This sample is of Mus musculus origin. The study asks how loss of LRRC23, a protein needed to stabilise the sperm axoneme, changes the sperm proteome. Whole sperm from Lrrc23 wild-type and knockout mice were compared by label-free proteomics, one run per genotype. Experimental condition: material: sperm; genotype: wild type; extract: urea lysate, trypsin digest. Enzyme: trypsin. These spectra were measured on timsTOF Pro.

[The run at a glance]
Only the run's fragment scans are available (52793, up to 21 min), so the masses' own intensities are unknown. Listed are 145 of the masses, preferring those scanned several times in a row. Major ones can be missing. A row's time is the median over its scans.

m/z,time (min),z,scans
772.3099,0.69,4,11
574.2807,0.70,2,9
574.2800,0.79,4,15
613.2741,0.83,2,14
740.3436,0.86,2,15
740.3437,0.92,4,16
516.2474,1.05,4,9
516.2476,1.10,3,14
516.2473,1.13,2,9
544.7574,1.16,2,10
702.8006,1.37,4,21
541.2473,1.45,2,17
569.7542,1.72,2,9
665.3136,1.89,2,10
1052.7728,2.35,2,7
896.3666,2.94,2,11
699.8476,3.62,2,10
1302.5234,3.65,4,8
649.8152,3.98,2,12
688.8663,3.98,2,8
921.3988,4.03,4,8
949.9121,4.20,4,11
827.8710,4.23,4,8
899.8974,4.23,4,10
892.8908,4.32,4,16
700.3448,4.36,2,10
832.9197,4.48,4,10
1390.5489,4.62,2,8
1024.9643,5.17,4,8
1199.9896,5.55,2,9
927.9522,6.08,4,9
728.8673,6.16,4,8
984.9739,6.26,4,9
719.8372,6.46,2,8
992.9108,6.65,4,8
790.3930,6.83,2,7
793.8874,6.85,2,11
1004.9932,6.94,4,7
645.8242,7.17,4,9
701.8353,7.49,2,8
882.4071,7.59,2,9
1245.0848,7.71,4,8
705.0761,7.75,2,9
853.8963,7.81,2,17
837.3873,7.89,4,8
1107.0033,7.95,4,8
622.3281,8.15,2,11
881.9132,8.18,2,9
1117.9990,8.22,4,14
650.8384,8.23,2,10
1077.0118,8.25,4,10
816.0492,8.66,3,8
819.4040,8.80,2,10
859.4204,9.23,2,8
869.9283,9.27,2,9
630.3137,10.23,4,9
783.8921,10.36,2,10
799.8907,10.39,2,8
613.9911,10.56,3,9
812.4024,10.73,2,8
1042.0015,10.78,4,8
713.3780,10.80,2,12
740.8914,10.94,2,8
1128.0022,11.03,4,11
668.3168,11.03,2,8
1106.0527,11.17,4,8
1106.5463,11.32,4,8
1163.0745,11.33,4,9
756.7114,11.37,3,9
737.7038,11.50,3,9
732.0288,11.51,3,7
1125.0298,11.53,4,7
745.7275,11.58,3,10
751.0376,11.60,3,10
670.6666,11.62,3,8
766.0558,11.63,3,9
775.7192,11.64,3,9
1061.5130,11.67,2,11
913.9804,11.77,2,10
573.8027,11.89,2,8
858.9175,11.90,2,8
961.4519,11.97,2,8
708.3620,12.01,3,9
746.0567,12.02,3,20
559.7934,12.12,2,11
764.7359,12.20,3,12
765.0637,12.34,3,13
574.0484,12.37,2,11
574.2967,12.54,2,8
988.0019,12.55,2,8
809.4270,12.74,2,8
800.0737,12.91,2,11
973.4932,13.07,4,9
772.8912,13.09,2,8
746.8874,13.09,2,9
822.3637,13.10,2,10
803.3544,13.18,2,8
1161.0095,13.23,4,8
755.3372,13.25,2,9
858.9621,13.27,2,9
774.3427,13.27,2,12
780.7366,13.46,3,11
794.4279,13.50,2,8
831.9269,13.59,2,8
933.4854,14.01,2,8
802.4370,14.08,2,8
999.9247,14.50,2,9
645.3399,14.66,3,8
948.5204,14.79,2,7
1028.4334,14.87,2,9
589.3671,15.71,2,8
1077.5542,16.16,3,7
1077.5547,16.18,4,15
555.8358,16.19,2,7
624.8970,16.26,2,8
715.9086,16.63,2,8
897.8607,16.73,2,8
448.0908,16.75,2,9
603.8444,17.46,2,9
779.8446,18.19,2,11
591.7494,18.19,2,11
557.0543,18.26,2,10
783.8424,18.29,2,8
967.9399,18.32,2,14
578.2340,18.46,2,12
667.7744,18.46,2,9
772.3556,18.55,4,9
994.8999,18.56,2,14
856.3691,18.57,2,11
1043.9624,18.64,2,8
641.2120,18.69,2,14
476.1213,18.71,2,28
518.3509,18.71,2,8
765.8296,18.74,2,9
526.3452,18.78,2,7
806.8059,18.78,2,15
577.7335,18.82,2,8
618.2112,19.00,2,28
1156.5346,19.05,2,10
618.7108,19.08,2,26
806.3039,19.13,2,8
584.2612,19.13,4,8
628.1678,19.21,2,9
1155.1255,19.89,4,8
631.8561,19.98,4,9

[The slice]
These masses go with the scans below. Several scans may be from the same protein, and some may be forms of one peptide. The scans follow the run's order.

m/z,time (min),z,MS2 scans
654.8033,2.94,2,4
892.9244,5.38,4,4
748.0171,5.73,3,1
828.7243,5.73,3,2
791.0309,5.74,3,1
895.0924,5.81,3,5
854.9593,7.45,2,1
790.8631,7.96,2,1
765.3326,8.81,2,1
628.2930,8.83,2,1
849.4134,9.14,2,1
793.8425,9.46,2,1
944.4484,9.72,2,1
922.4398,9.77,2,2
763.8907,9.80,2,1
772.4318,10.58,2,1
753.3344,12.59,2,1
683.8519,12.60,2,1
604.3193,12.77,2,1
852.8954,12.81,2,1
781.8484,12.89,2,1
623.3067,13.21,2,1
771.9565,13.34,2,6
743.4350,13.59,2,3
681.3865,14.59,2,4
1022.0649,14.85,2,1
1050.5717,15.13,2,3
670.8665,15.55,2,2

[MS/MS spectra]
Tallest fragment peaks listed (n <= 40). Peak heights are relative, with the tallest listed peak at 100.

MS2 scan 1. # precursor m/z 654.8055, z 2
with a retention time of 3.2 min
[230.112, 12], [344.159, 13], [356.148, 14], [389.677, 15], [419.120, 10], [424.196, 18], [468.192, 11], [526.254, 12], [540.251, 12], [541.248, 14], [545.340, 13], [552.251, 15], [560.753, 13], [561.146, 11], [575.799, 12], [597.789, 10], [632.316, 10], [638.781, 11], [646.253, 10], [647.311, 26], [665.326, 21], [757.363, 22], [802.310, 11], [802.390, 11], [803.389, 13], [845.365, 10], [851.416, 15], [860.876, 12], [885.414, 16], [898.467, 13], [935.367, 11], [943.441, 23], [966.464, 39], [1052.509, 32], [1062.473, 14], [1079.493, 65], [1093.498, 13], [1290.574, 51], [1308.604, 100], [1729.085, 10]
Leading candidate: NTQYHLQGHPN, almost certain, 99%
From: Cilia- and flagella-associated protein 251 (Cfap251, E9Q743)
Fragment assignments: p = 1308.604, b9 = 1079.493, b6 = 757.363, y6 = 665.326, y4 = 424.196, b7 = 885.414, y5 = 552.251, b9-NH3 = 1062.473, y9 = 1093.498, b3 = 344.159, b9 2+ = 540.251, y2 = 230.112, y7 = 802.390, y10 2+ = 597.789

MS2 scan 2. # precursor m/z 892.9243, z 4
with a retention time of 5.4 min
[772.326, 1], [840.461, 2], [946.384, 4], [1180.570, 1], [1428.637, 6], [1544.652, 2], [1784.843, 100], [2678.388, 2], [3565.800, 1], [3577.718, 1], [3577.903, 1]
Leading candidate: GENSTANGIRSQVGIVENAEEAESSVHGQAGQNTK, less likely, 35%
Fragment assignments: p 2+ = 1784.843

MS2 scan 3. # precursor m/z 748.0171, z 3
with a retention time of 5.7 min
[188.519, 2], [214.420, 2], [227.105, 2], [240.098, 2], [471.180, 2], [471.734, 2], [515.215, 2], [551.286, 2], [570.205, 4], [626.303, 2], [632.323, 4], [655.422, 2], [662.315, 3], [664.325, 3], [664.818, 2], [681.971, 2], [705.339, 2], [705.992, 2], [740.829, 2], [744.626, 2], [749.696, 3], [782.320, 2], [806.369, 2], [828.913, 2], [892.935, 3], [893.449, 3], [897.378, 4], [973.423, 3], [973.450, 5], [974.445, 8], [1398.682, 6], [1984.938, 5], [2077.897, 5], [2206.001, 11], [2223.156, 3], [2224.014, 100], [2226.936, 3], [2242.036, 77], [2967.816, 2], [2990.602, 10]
Leading candidate: QEAEEEKAPEKPEDVQEEK, highly likely, 90%
From: Calmegin (Clgn, P52194)
Fragment assignments: p = 2242.036, y12 = 1398.682, y17 = 1984.938, y8 = 973.450, y5 = 632.323, b5-NH3 = 570.205, y15 2+ = 892.935, y11 2+ = 664.325, y17 3+ = 662.315, b11-H2O 2+ = 626.303, b2-H2O = 240.098

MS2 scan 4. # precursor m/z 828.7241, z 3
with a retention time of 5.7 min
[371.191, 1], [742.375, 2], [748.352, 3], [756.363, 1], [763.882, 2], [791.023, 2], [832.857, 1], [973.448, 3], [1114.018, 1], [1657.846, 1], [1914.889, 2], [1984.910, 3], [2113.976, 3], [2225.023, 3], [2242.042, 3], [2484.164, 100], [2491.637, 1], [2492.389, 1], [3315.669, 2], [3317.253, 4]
Leading candidate: LEQEAEEEKAPEKPEDVQEEK, highly likely, 90%
From: Calmegin (Clgn, P52194)
Fragment assignments: p = 2484.164, y19-NH3 = 2225.023, y8 = 973.448, y18 = 2113.976, y17 = 1984.910, y19 = 2242.042, y13 2+ = 763.882, b13 2+ = 756.363, b3 = 371.191

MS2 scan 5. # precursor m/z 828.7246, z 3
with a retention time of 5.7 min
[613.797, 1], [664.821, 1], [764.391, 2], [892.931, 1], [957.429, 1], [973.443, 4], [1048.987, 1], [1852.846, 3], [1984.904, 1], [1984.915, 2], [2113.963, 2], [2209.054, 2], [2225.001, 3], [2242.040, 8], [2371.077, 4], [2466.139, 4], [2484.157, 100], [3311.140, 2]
The same precursor as scan 4 and at about the same time. Recurring here: scan 4's y8, y17, y18 and y19.
Leading candidate: LEQEAEEEKAPEKPEDVQEEK, highly likely, 90%
From: Calmegin (Clgn, P52194)
Fragment assignments: p = 2484.157, y19 = 2242.040, y20 = 2371.077, y8 = 973.443, y19-NH3 = 2225.001, b16 = 1852.846, y17 = 1984.915, y18 = 2113.963, b19 = 2209.054, y15 2+ = 892.931, y18-NH3 2+ = 1048.987

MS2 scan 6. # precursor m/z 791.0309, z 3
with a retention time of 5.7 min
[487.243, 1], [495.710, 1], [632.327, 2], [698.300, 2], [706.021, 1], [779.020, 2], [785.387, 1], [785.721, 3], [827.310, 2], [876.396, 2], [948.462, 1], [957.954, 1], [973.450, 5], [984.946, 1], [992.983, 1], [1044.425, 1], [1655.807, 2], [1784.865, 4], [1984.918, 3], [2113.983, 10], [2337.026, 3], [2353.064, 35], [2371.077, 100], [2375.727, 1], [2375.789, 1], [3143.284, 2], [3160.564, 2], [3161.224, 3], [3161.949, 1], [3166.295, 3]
Against scan 4, this peptide measures about 113.08 Da lighter. Recurring here: that scan's y8, y17 and y18.
Leading candidate: EQEAEEEKAPEKPEDVQEEK, highly likely, 90%
From: Calmegin (Clgn, P52194)
Fragment assignments: p = 2371.077, y18 = 2113.983, y8 = 973.450, y15 = 1784.865, y17 = 1984.918, y14 = 1655.807, y7 = 876.396, b7-H2O = 827.310, y5 = 632.327, y16-H2O 2+ = 948.462, y17 2+ = 992.983

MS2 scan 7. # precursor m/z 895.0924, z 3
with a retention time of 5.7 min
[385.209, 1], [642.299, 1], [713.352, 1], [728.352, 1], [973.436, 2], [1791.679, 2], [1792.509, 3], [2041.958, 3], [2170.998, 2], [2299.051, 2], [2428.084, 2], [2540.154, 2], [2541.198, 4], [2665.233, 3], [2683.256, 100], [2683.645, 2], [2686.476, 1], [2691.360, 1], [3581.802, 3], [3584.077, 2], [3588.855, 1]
Leading candidate: AALEQEAEEEKAPE[Carbamidomethyl]KPEDVQEEK, less likely, 15%; AALEQEAEEEKAPEK[Carbamidomethyl]PEDVQEEK, less likely, 15%
The doubt is over which residue is modified.
From: Calmegin (Clgn, P52194), if the peptide is right
Fragment assignments, assuming the first: p = 2683.256, y21 = 2541.198, y17 = 2041.958, y8 = 973.436, y18 = 2170.998, y20 = 2428.084, y19 = 2299.051, b6 = 642.299, b4 = 385.209, y12 2+ = 728.352, b7 = 713.352

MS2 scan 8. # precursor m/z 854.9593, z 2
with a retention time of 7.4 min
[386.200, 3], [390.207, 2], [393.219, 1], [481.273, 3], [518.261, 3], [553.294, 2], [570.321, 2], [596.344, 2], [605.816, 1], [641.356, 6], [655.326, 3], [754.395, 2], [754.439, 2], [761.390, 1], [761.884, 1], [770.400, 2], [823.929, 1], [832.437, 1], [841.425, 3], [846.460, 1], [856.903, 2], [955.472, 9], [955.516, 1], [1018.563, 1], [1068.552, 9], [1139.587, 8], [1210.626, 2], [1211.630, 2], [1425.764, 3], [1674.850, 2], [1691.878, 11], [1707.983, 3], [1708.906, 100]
Leading candidate: [Carbamidomethyl]-LGGTIAAINSVHQNTR, more likely than not, 70%
From: Glycosyltransferase 8 domain-containing protein 1 (Glt8d1, Q6NSU3), if the peptide is right
Fragment assignments: p = 1708.906, y8 = 955.472, y9 = 1068.552, y10 = 1139.587, b7 = 641.356, y7 = 841.425, y4 = 518.261, b5-H2O = 481.273, b4 = 386.200, y5 = 655.326, b6 = 570.321, y11 isotope = 1211.630, y6 = 754.395, y3 = 390.207, b8 = 754.439, y11 = 1210.626, y11 2+ = 605.816, b10 = 955.516, y15-NH3 2+ = 761.390

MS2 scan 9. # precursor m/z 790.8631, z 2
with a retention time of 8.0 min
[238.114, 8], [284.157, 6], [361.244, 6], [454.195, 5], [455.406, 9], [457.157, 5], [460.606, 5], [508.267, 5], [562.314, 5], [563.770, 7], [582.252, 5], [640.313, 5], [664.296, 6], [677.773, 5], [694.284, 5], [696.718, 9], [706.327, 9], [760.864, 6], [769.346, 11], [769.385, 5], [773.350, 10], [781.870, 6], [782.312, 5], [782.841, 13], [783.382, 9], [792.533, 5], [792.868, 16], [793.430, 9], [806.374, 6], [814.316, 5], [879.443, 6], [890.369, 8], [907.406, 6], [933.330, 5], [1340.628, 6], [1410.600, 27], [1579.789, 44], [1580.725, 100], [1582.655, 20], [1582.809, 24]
Leading candidate: [Carbamidomethyl]-LPENYTDETWQK, about even, 40%
From: Cullin-4B (Cul4b, A2A432), if the peptide is right
Fragment assignments: p = 1580.725, y11 = 1410.600, p-H2O 2+ = 781.870, y7 = 907.406, y6 = 806.374

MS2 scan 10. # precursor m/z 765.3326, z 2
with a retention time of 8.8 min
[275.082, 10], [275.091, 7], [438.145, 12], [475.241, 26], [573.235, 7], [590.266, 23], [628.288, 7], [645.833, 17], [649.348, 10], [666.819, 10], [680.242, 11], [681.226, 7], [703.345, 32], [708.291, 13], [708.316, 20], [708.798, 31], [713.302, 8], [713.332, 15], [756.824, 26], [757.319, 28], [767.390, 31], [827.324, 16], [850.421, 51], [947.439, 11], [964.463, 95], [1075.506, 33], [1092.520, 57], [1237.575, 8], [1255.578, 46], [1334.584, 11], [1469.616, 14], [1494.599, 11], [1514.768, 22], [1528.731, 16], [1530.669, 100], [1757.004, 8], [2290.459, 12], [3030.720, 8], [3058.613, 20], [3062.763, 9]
Leading candidate: NC[Carbamidomethyl]YQNFLDYHR, almost certain, 99%
From: Cytochrome c oxidase subunit 6B2 (Cox6b2, Q80ZN9)
Fragment assignments: y7 = 964.463, y8 = 1092.520, y6 = 850.421, y9 = 1255.578, y8-NH3 = 1075.506, y5 = 703.345, p-NH3 2+ isotope = 757.319, y3 = 475.241, p-NH3 2+ = 756.824, y4 = 590.266, y10 2+ = 708.316, b6 = 827.324, b3 = 438.145, y7-NH3 = 947.439, b5 = 680.242, b2 = 275.082, y9-H2O = 1237.575, y4-NH3 = 573.235, y9 2+ = 628.288

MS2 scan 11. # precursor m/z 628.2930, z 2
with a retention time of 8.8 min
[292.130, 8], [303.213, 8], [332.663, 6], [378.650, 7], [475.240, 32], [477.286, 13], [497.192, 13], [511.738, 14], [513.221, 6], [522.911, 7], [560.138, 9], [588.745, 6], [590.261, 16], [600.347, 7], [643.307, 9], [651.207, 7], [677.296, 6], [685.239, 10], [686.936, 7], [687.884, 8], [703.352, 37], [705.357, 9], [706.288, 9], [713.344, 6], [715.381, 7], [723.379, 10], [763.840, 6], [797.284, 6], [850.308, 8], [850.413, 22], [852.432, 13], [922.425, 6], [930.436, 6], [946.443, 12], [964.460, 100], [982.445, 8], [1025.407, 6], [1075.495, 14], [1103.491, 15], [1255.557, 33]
Against scan 10, this peptide measures about 274.08 Da lighter. Recurring here: scan 10's y3, y4, y5, y6 and y7.
Leading candidate: YQNFLDYHR, almost certain, 99%
From: Cytochrome c oxidase subunit 6B2 (Cox6b2, Q80ZN9)
Fragment assignments: y7 = 964.460, y5 = 703.352, y3 = 475.240, y6 = 850.413, y4 = 590.261, y8-NH3 = 1075.495, y7-H2O = 946.443, b2 = 292.130

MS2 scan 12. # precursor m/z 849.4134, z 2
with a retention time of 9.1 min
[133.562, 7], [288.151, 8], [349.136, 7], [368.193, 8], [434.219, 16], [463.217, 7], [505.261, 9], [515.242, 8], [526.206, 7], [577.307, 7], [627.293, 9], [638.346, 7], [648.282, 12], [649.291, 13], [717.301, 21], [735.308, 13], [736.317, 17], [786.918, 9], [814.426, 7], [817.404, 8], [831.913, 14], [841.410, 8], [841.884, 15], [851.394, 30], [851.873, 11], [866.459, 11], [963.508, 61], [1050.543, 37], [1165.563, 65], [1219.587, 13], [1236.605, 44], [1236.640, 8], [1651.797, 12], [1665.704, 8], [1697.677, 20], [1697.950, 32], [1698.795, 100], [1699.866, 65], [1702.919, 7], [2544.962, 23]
Leading candidate: SSSSLADSPEVSQIYK, highly likely, 90%
From: Cilia- and flagella-associated protein 251 (Cfap251, E9Q743)
Fragment assignments: y10 = 1165.563, y8 = 963.508, y11 = 1236.605, y9 = 1050.543, b8-H2O = 717.301, y11-NH3 = 1219.587, b8 = 735.308, b7 = 648.282, y7 = 866.459, b6-H2O = 515.242, y5 = 638.346, b4 = 349.136

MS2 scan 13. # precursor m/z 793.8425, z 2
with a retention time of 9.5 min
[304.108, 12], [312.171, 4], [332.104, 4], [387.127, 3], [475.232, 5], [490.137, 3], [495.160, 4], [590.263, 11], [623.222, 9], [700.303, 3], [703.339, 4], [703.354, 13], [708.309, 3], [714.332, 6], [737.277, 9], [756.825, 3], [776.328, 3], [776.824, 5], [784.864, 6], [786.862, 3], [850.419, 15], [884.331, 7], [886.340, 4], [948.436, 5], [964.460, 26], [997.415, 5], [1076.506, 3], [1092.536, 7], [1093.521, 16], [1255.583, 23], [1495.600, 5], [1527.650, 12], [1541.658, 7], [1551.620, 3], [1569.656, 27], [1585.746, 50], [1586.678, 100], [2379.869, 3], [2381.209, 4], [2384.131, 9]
Against scan 10, this peptide measures about 57.02 Da heavier. Recurring here: that scan's y4, y5, y6, y7, y9 and y10 2+. Shifted by that mass: that scan's b2 to 332.104, b3 to 495.160, b6 to 884.331.
Leading candidate: [Carbamidomethyl]-NC[Carbamidomethyl]YQNFLDYHR, highly likely, 90%
From: Cytochrome c oxidase subunit 6B2 (Cox6b2, Q80ZN9)
Fragment assignments: p = 1586.678, y7 = 964.460, y9 = 1255.583, y6 = 850.419, y5 = 703.354, a2 = 304.108, y4 = 590.263, b4 = 623.222, b6 = 884.331, b7 = 997.415, b2 = 332.104, b3 = 495.160, y10 2+ = 708.309

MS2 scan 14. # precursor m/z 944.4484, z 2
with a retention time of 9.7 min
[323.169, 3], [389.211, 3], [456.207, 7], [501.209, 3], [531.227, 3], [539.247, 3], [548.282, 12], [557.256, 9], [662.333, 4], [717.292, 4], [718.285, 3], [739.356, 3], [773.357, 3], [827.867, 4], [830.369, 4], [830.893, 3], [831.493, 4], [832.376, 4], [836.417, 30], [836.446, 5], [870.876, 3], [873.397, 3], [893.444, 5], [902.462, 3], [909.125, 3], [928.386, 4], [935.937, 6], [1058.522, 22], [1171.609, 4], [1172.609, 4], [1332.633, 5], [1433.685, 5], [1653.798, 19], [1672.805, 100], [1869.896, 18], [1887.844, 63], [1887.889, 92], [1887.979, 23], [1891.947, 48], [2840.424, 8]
Leading candidate: SEPAATC[Carbamidomethyl]INGPEIC[Carbamidomethyl]LQK, highly likely, 90%
From: Cilia- and flagella-associated protein 251 (Cfap251, E9Q743)
Fragment assignments: p = 1887.889, y15 2+ = 836.417, y9 = 1058.522, y15-H2O = 1653.798, y4 = 548.282, b6 = 557.256, b5 = 456.207, p-NH3 2+ = 935.937, b7 = 717.292, b8 = 830.369, y10 isotope = 1172.609, y10 = 1171.609, b6-H2O = 539.247, int. PAATC[Carbamidomethyl] = 501.209

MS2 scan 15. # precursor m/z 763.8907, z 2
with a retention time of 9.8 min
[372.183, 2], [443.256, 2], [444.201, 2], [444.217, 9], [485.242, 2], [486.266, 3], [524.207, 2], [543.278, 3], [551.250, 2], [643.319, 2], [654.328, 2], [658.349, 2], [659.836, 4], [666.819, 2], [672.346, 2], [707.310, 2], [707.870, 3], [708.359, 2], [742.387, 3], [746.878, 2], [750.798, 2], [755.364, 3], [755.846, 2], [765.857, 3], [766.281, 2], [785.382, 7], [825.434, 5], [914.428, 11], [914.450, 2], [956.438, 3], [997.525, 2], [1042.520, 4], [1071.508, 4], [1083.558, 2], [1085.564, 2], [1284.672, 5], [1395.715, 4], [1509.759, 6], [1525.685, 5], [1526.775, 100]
Leading candidate: IEELKENQVPGDR, almost certain, 99%
From: Calmegin (Clgn, P52194)
Fragment assignments: p = 1526.775, y8 = 914.428, y4 = 444.217, y7 = 785.382, y9 = 1042.520, b6 = 742.387, p-NH3 2+ = 755.364, y5 = 543.278, y6-NH3 = 654.328, b9 = 1083.558, int. KEN = 372.183

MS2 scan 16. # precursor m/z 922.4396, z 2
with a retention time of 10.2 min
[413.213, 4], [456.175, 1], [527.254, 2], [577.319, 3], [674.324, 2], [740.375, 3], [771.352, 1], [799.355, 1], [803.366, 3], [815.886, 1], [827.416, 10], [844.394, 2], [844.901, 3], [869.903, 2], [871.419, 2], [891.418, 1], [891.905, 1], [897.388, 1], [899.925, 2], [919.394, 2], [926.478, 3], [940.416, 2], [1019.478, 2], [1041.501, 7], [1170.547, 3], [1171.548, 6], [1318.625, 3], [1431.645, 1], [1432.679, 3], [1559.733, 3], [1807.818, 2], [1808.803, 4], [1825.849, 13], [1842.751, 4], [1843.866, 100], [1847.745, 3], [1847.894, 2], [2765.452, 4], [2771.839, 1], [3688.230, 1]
Leading candidate: [Carbamidomethyl]-VGAQNFEDVSYESTLK, highly likely, 90%
From: Thimet oligopeptidase (Thop1, Q8C1A5)
Fragment assignments: p = 1843.866, y7 = 827.416, y9 = 1041.501, b4 = 413.213, b7 = 803.366, y15 2+ isotope = 844.901, y13 = 1559.733, y6 = 740.375, y8 = 926.478, y10 = 1170.547, y5 = 577.319, b5 = 527.254, b6 = 674.324, y15 2+ = 844.394, y14 2+ = 815.886, y12 = 1431.645, y13-H2O 2+ = 771.352

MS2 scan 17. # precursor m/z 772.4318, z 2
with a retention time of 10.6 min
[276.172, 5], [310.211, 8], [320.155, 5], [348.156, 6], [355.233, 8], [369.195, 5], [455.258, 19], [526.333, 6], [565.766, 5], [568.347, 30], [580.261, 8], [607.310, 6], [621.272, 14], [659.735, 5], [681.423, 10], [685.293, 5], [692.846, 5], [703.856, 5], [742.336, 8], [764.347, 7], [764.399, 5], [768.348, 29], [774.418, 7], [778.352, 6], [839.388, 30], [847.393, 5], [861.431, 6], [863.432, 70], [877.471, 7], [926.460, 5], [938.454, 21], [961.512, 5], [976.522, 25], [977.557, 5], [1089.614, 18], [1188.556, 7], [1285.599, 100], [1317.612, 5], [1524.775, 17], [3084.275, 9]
Leading candidate: [Carbamidomethyl]-VGLQILPVDGNPHK, less likely, 30%
From: Cilia- and flagella-associated protein 251 (Cfap251, E9Q743), if the peptide is right
Fragment assignments: y8 = 863.432, b5 = 568.347, y9 = 976.522, b4 = 455.258, y10 = 1089.614, b6 = 681.423, int. LPV = 310.211, int. LQI = 355.233

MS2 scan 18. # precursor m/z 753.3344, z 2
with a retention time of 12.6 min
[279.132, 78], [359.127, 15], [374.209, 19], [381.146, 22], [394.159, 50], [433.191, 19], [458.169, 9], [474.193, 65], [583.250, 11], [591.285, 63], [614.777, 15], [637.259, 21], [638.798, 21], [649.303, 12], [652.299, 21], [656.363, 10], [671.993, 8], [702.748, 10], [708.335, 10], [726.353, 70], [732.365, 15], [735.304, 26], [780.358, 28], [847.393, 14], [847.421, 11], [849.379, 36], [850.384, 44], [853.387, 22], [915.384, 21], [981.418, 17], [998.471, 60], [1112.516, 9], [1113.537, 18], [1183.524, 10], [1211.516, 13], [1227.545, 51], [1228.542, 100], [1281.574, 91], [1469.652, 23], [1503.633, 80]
Leading candidate: DAGHPLYPFNDPY, highly likely, 90%
From: Aldo-keto reductase family 1 member A1 (Akr1a1, Q9JII6)
Fragment assignments: y2 = 279.132, int. PFND = 474.193, b6 = 591.285, b9 = 998.471, b11 = 1227.545, y3 = 394.159, y6-NH3 = 735.304, b4 = 381.146, y5-H2O = 637.259, y7 = 915.384, int. PLYPFN = 732.365, b10 = 1112.516

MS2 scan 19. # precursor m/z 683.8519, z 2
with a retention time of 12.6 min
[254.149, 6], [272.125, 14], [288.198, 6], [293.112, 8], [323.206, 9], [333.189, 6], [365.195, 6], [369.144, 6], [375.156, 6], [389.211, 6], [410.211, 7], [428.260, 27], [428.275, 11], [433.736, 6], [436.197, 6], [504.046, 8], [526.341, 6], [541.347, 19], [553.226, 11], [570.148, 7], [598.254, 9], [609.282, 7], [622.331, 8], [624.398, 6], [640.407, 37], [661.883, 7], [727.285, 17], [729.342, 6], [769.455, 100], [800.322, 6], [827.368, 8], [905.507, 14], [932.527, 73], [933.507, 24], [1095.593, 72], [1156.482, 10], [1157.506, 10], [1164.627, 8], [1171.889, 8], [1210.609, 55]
Leading candidate: [Carbamidomethyl]-VDYYEVLGVPR, highly likely, 85%
From: DnaJ homolog subfamily B member 3 (Dnajb3, O35723)
Fragment assignments: y7 = 769.455, y8 = 932.527, y9 = 1095.593, y10 = 1210.609, y6 = 640.407, y4 = 428.260, y5 = 541.347, b5 = 727.285, b2 = 272.125, b4 = 598.254, int. YE = 293.112, int. GVP = 254.149

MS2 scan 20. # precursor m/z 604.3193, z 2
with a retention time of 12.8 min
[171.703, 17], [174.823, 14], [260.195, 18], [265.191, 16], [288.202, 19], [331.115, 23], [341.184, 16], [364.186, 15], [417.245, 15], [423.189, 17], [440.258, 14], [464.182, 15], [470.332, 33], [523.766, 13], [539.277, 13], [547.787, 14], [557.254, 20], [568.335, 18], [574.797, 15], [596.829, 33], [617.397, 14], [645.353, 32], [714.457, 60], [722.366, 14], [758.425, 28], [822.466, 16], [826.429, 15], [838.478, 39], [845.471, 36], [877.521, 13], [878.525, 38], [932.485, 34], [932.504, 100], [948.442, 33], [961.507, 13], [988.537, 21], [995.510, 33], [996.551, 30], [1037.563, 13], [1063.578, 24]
Leading candidate: [Carbamidomethyl]-SGEYPFPLIK, about even, 60%; SGE[Carbamidomethyl]YPFPLIK, less likely, 10%
The doubt is over which residue is modified.
From: Medium-chain specific acyl-CoA dehydrogenase, mitochondrial (Acadm, P45952), if the peptide is right
Fragment assignments, assuming the first: y6 = 714.457, y4 = 470.332, b8 = 948.442, y9 = 1063.578, y8-H2O = 988.537, y2 = 260.195, y5 = 617.397, y7 = 877.521

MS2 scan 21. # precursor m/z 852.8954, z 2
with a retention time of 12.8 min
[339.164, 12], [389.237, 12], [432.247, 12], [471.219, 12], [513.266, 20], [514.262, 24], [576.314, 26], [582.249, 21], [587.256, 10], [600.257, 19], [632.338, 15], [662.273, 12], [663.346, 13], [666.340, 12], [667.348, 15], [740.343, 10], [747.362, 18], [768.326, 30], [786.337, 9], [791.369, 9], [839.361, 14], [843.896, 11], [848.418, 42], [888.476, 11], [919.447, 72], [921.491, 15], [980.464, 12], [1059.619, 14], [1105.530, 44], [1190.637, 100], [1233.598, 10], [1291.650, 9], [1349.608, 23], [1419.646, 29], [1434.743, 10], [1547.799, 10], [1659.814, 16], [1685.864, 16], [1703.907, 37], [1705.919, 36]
Leading candidate: [Carbamidomethyl]-EVADQWATDGWELK, about even, 40%; E[Carbamidomethyl]VADQWATDGWELK, less likely, 25%
The doubt is over which residue is modified.
From: Calmegin (Clgn, P52194), if the peptide is right
Fragment assignments, assuming the first: y8 = 919.447, y9 = 1105.530, y7 = 848.418, b6-H2O = 768.326, y12 = 1419.646, b5-H2O = 582.249, b5 = 600.257, y6 = 747.362, y5 = 632.338, b7-H2O = 839.361, b3-H2O = 339.164, y3 = 389.237, b6 = 786.337

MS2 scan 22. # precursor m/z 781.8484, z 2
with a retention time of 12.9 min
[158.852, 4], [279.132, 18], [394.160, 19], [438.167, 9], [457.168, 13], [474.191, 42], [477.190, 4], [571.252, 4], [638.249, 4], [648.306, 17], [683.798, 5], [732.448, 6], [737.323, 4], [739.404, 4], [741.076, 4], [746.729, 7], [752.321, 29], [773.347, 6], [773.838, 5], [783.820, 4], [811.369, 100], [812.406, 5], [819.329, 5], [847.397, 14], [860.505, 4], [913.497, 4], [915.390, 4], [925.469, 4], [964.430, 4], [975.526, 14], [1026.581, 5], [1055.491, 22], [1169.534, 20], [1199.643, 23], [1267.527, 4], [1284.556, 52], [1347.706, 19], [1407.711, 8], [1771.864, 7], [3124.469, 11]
Leading candidate: DAGH[Carbamidomethyl]PLYPFNDPY, less likely, 35%; D[Carbamidomethyl]AGHPLYPFNDPY, less likely, 15%; [Carbamidomethyl]-DAGHPLYPFNDPY, less likely, 15%
The doubt is over which residue is modified.
From: Aldo-keto reductase family 1 member A1 (Akr1a1, Q9JII6), if the peptide is right
Fragment assignments, assuming the first: b7 = 811.369, b11 = 1284.556, y6 = 752.321, b9 = 1055.491, b10 = 1169.534, y3 = 394.160, y2 = 279.132, b6 = 648.306, b4 = 438.167, y7 = 915.390, b11-NH3 = 1267.527, y5-NH3 = 638.249

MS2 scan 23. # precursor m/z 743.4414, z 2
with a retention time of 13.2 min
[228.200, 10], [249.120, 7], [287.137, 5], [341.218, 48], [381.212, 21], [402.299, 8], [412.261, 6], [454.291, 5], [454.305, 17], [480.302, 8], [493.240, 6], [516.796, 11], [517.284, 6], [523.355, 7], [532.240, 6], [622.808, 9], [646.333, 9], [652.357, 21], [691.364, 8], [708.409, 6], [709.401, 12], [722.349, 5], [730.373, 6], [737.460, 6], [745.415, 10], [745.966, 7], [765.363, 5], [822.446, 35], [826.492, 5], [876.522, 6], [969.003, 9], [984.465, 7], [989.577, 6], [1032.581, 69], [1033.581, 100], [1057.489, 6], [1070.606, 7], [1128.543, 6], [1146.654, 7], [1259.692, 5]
Leading candidate: LLNIPINDIVHPK, almost certain, 99%
From: DnaJ homolog subfamily B member 13 (Dnajb13, Q80Y75)
Fragment assignments: y9 = 1032.581, b3 = 341.218, y7 = 822.446, b4 = 454.305, y9 2+ = 516.796, y4 = 480.302, y6-NH3 = 691.364, b9-NH3 = 989.577, y6 = 708.409, y11 = 1259.692

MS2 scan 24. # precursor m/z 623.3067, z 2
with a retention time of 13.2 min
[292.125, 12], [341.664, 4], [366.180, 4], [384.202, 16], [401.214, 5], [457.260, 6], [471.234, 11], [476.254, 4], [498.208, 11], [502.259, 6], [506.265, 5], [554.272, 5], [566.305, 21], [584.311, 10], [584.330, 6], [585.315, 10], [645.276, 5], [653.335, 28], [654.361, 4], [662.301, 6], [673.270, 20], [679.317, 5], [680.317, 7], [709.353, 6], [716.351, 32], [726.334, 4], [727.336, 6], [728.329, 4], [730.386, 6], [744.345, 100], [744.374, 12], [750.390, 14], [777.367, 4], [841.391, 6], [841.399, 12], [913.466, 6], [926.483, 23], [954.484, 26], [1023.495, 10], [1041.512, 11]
Leading candidate: VFHSLC[Carbamidomethyl]PISW, almost certain, 99%
From: Cytochrome c oxidase subunit 6B2 (Cox6b2, Q80ZN9)
Fragment assignments: b6 = 744.345, a6 = 716.351, b8 = 954.484, a8 = 926.483, b5-H2O = 566.305, b3 = 384.202, b7 = 841.399, y2 = 292.125, b9 = 1041.512, b4 = 471.234, int. HSLC[Carbamidomethyl] = 498.208, b9-H2O = 1023.495, b5 = 584.311, y5 = 662.301, y4 = 502.259, b6-H2O = 726.334

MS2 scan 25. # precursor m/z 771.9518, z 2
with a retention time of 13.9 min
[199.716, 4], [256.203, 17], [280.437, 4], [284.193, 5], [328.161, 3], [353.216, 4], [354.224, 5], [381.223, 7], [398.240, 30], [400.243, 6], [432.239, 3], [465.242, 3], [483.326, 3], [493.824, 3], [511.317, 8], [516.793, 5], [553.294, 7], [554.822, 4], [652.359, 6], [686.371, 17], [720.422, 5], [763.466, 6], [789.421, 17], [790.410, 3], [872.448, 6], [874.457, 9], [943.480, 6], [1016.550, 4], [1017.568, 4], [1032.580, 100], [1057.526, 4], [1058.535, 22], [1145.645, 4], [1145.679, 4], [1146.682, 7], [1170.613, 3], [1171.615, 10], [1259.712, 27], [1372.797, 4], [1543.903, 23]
Leading candidate: [Carbamidomethyl]-LLNIPINDIVHPK, about even, 40%
From: DnaJ homolog subfamily B member 13 (Dnajb13, Q80Y75), if the peptide is right
Fragment assignments: y9 = 1032.580, b3 = 398.240, y11 = 1259.712, a2 = 256.203, b4 = 511.317, int. PINDI = 553.294, y3 = 381.223, b2 = 284.193, y9 2+ = 516.793, y10 = 1145.679, b10-NH3 = 1145.645, y12 = 1372.797, a4 = 483.326, int. DIVH = 465.242

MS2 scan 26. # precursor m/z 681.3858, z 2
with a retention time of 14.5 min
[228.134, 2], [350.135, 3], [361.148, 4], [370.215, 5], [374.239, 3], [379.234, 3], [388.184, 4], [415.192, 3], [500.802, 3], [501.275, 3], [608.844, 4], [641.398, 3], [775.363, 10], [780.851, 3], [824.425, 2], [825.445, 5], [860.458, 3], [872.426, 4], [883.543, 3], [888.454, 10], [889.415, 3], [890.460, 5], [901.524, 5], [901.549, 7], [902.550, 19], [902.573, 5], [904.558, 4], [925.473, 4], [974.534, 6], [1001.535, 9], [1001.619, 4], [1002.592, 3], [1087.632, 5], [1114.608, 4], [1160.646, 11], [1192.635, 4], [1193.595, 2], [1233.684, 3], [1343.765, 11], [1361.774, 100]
Leading candidate: REDFLNLLLTK, highly likely, 90%
From: Cilia- and flagella-associated protein 251 (Cfap251, E9Q743)
Fragment assignments: p = 1361.774, b6 = 775.363, b7 = 888.454, b8 = 1001.535, b9 = 1114.608, b6 2+ = 388.184, a7 = 860.458, b8 2+ = 501.275

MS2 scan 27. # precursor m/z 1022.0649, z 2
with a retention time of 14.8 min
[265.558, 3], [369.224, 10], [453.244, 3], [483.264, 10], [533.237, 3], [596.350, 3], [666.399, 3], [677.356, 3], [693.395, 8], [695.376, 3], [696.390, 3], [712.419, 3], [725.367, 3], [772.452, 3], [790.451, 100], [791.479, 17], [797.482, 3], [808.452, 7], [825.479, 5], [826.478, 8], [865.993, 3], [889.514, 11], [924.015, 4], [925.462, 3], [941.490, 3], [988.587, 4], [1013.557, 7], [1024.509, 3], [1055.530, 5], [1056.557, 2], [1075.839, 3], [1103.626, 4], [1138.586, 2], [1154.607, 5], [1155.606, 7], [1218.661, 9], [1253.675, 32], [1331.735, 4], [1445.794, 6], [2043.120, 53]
Leading candidate: VVNQGTLLDDVVPPINPPR, almost certain, 99%
From: Calmegin (Clgn, P52194)
Fragment assignments: y7 = 790.451, p = 2043.120, b12 = 1253.675, y8 = 889.514, y3 = 369.224, y4 = 483.264, y11 = 1218.661, y6 = 693.395, b11 isotope = 1155.606, p-NH3 2+ = 1013.557, b8-NH3 = 808.452, b10 = 1055.530, b11 = 1154.607, b8 = 825.479, y10 = 1103.626, y12 = 1331.735, y9 = 988.587, y5 = 596.350, b7-NH3 = 695.376, a8 = 797.482

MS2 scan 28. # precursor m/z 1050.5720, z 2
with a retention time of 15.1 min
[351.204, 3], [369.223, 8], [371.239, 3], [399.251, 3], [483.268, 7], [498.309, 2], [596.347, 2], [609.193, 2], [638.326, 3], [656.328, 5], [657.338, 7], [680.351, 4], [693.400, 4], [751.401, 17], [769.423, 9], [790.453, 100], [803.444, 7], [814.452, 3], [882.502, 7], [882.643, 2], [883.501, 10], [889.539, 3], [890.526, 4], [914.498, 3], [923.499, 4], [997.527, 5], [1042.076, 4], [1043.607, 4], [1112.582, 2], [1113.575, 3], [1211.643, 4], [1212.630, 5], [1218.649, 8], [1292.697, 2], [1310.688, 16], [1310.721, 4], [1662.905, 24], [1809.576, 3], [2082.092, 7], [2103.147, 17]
Compared with scan 27, this peptide measures about 57.01 Da heavier. Recurring here: scan 27's y3, y4, y5, y6, y7 and y11. Moved by the same mass: that scan's b8 to 882.502, b11 to 1211.643, b12 to 1310.688.
Leading candidate: [Carbamidomethyl]-VVNQGTLLDDVVPPINPPR, more likely than not, 65%
From: Calmegin (Clgn, P52194), if the peptide is right
Fragment assignments: y7 = 790.453, b7-H2O = 751.401, b12 = 1310.688, b7 = 769.423, y11 = 1218.649, y3 = 369.223, b8 = 882.502, y4 = 483.268, b9 = 997.527, b6 = 656.328, b11 = 1211.643, y6 = 693.400, p-NH3 2+ = 1042.076, y8 = 889.539, b6-H2O = 638.326, b12-H2O = 1292.697, y5 = 596.347

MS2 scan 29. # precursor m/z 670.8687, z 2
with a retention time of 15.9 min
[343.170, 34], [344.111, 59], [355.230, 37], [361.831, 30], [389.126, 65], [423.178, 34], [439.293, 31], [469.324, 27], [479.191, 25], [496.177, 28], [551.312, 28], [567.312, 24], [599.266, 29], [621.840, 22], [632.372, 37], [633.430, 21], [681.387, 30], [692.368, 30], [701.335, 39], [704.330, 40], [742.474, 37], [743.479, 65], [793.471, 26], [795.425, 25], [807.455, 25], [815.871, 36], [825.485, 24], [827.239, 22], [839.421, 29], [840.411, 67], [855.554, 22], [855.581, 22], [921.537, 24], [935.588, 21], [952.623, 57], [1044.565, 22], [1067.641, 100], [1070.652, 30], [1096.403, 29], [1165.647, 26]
Leading candidate: [Carbamidomethyl]-TDDPLLQLLQK, more likely than not, 65%
From: m7GpppX diphosphatase (Dcps, Q9DAR7), if the peptide is right
Fragment assignments: y9 = 1067.641, b7 = 840.411, b3 = 389.126, y8 = 952.623, int. LLQ = 355.230, y6 = 742.474, b5 = 599.266, y10-NH3 = 1165.647, y7 = 855.554, y8-NH3 = 935.588

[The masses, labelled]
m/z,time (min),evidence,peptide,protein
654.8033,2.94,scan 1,NTQYHLQGHPN,Cfap251
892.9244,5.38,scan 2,GENSTANGIRSQVGIVENAEEAESSVHGQAGQNTK (only a guess),-
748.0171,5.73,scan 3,QEAEEEKAPEKPEDVQEEK,Clgn
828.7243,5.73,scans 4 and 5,LEQEAEEEKAPEKPEDVQEEK,Clgn
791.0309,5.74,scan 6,EQEAEEEKAPEKPEDVQEEK,Clgn
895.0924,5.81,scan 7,AALEQEAEEEKAPE[Carbamidomethyl]KPEDVQEEK (only a guess),"Clgn, if the peptide is right"
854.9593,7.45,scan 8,[Carbamidomethyl]-LGGTIAAINSVHQNTR (uncertain),"Glt8d1, if the peptide is right"
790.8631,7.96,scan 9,[Carbamidomethyl]-LPENYTDETWQK (only a guess),"Cul4b, if the peptide is right"
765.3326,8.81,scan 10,NC[Carbamidomethyl]YQNFLDYHR,Cox6b2
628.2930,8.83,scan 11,YQNFLDYHR,Cox6b2
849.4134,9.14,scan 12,SSSSLADSPEVSQIYK,Cfap251
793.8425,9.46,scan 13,[Carbamidomethyl]-NC[Carbamidomethyl]YQNFLDYHR,Cox6b2
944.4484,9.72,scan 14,SEPAATC[Carbamidomethyl]INGPEIC[Carbamidomethyl]LQK,Cfap251
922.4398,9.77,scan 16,[Carbamidomethyl]-VGAQNFEDVSYESTLK,Thop1
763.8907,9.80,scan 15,IEELKENQVPGDR,Clgn
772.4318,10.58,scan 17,[Carbamidomethyl]-VGLQILPVDGNPHK (only a guess),"Cfap251, if the peptide is right"
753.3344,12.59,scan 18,DAGHPLYPFNDPY,Akr1a1
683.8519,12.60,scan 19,[Carbamidomethyl]-VDYYEVLGVPR,Dnajb3
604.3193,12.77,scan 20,[Carbamidomethyl]-SGEYPFPLIK (uncertain),"Acadm, if the peptide is right"
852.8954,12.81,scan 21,[Carbamidomethyl]-EVADQWATDGWELK (only a guess),"Clgn, if the peptide is right"
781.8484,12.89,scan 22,DAGH[Carbamidomethyl]PLYPFNDPY (only a guess),"Akr1a1, if the peptide is right"
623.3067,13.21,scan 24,VFHSLC[Carbamidomethyl]PISW,Cox6b2
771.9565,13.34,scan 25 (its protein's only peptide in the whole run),[Carbamidomethyl]-LLNIPINDIVHPK (only a guess),"Dnajb13, if the peptide is right (rests on one peptide)"
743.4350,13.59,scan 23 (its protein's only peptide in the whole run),LLNIPINDIVHPK,Dnajb13 (rests on one peptide)
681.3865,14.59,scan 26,REDFLNLLLTK,Cfap251
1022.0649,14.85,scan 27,VVNQGTLLDDVVPPINPPR,Clgn
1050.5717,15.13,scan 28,[Carbamidomethyl]-VVNQGTLLDDVVPPINPPR (uncertain),"Clgn, if the peptide is right"
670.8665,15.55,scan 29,[Carbamidomethyl]-TDDPLLQLLQK (uncertain),"Dcps, if the peptide is right"

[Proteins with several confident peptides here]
- Scans 1, 12, 14 and 26: 4 peptides of Cilia- and flagella-associated protein 251 (Cfap251, E9Q743). These scans cover residues 314-329, 439-449, 1218-1228 and 1254-1270 of its 1299 residues. Scan 17 may belong here too.
- Scans 3, 4, 5, 6, 15 and 27: 5 peptides of Calmegin (Clgn, P52194). These scans cover residues 97-109, 247-265 and 519-539 of its 611 residues. Scans 7, 21 and 28 may belong here too.
- Scans 10, 11, 13 and 24: 3 peptides of Cytochrome c oxidase subunit 6B2 (Cox6b2, Q80ZN9). These scans cover residues 31-41 and 62-71 of its 88 residues.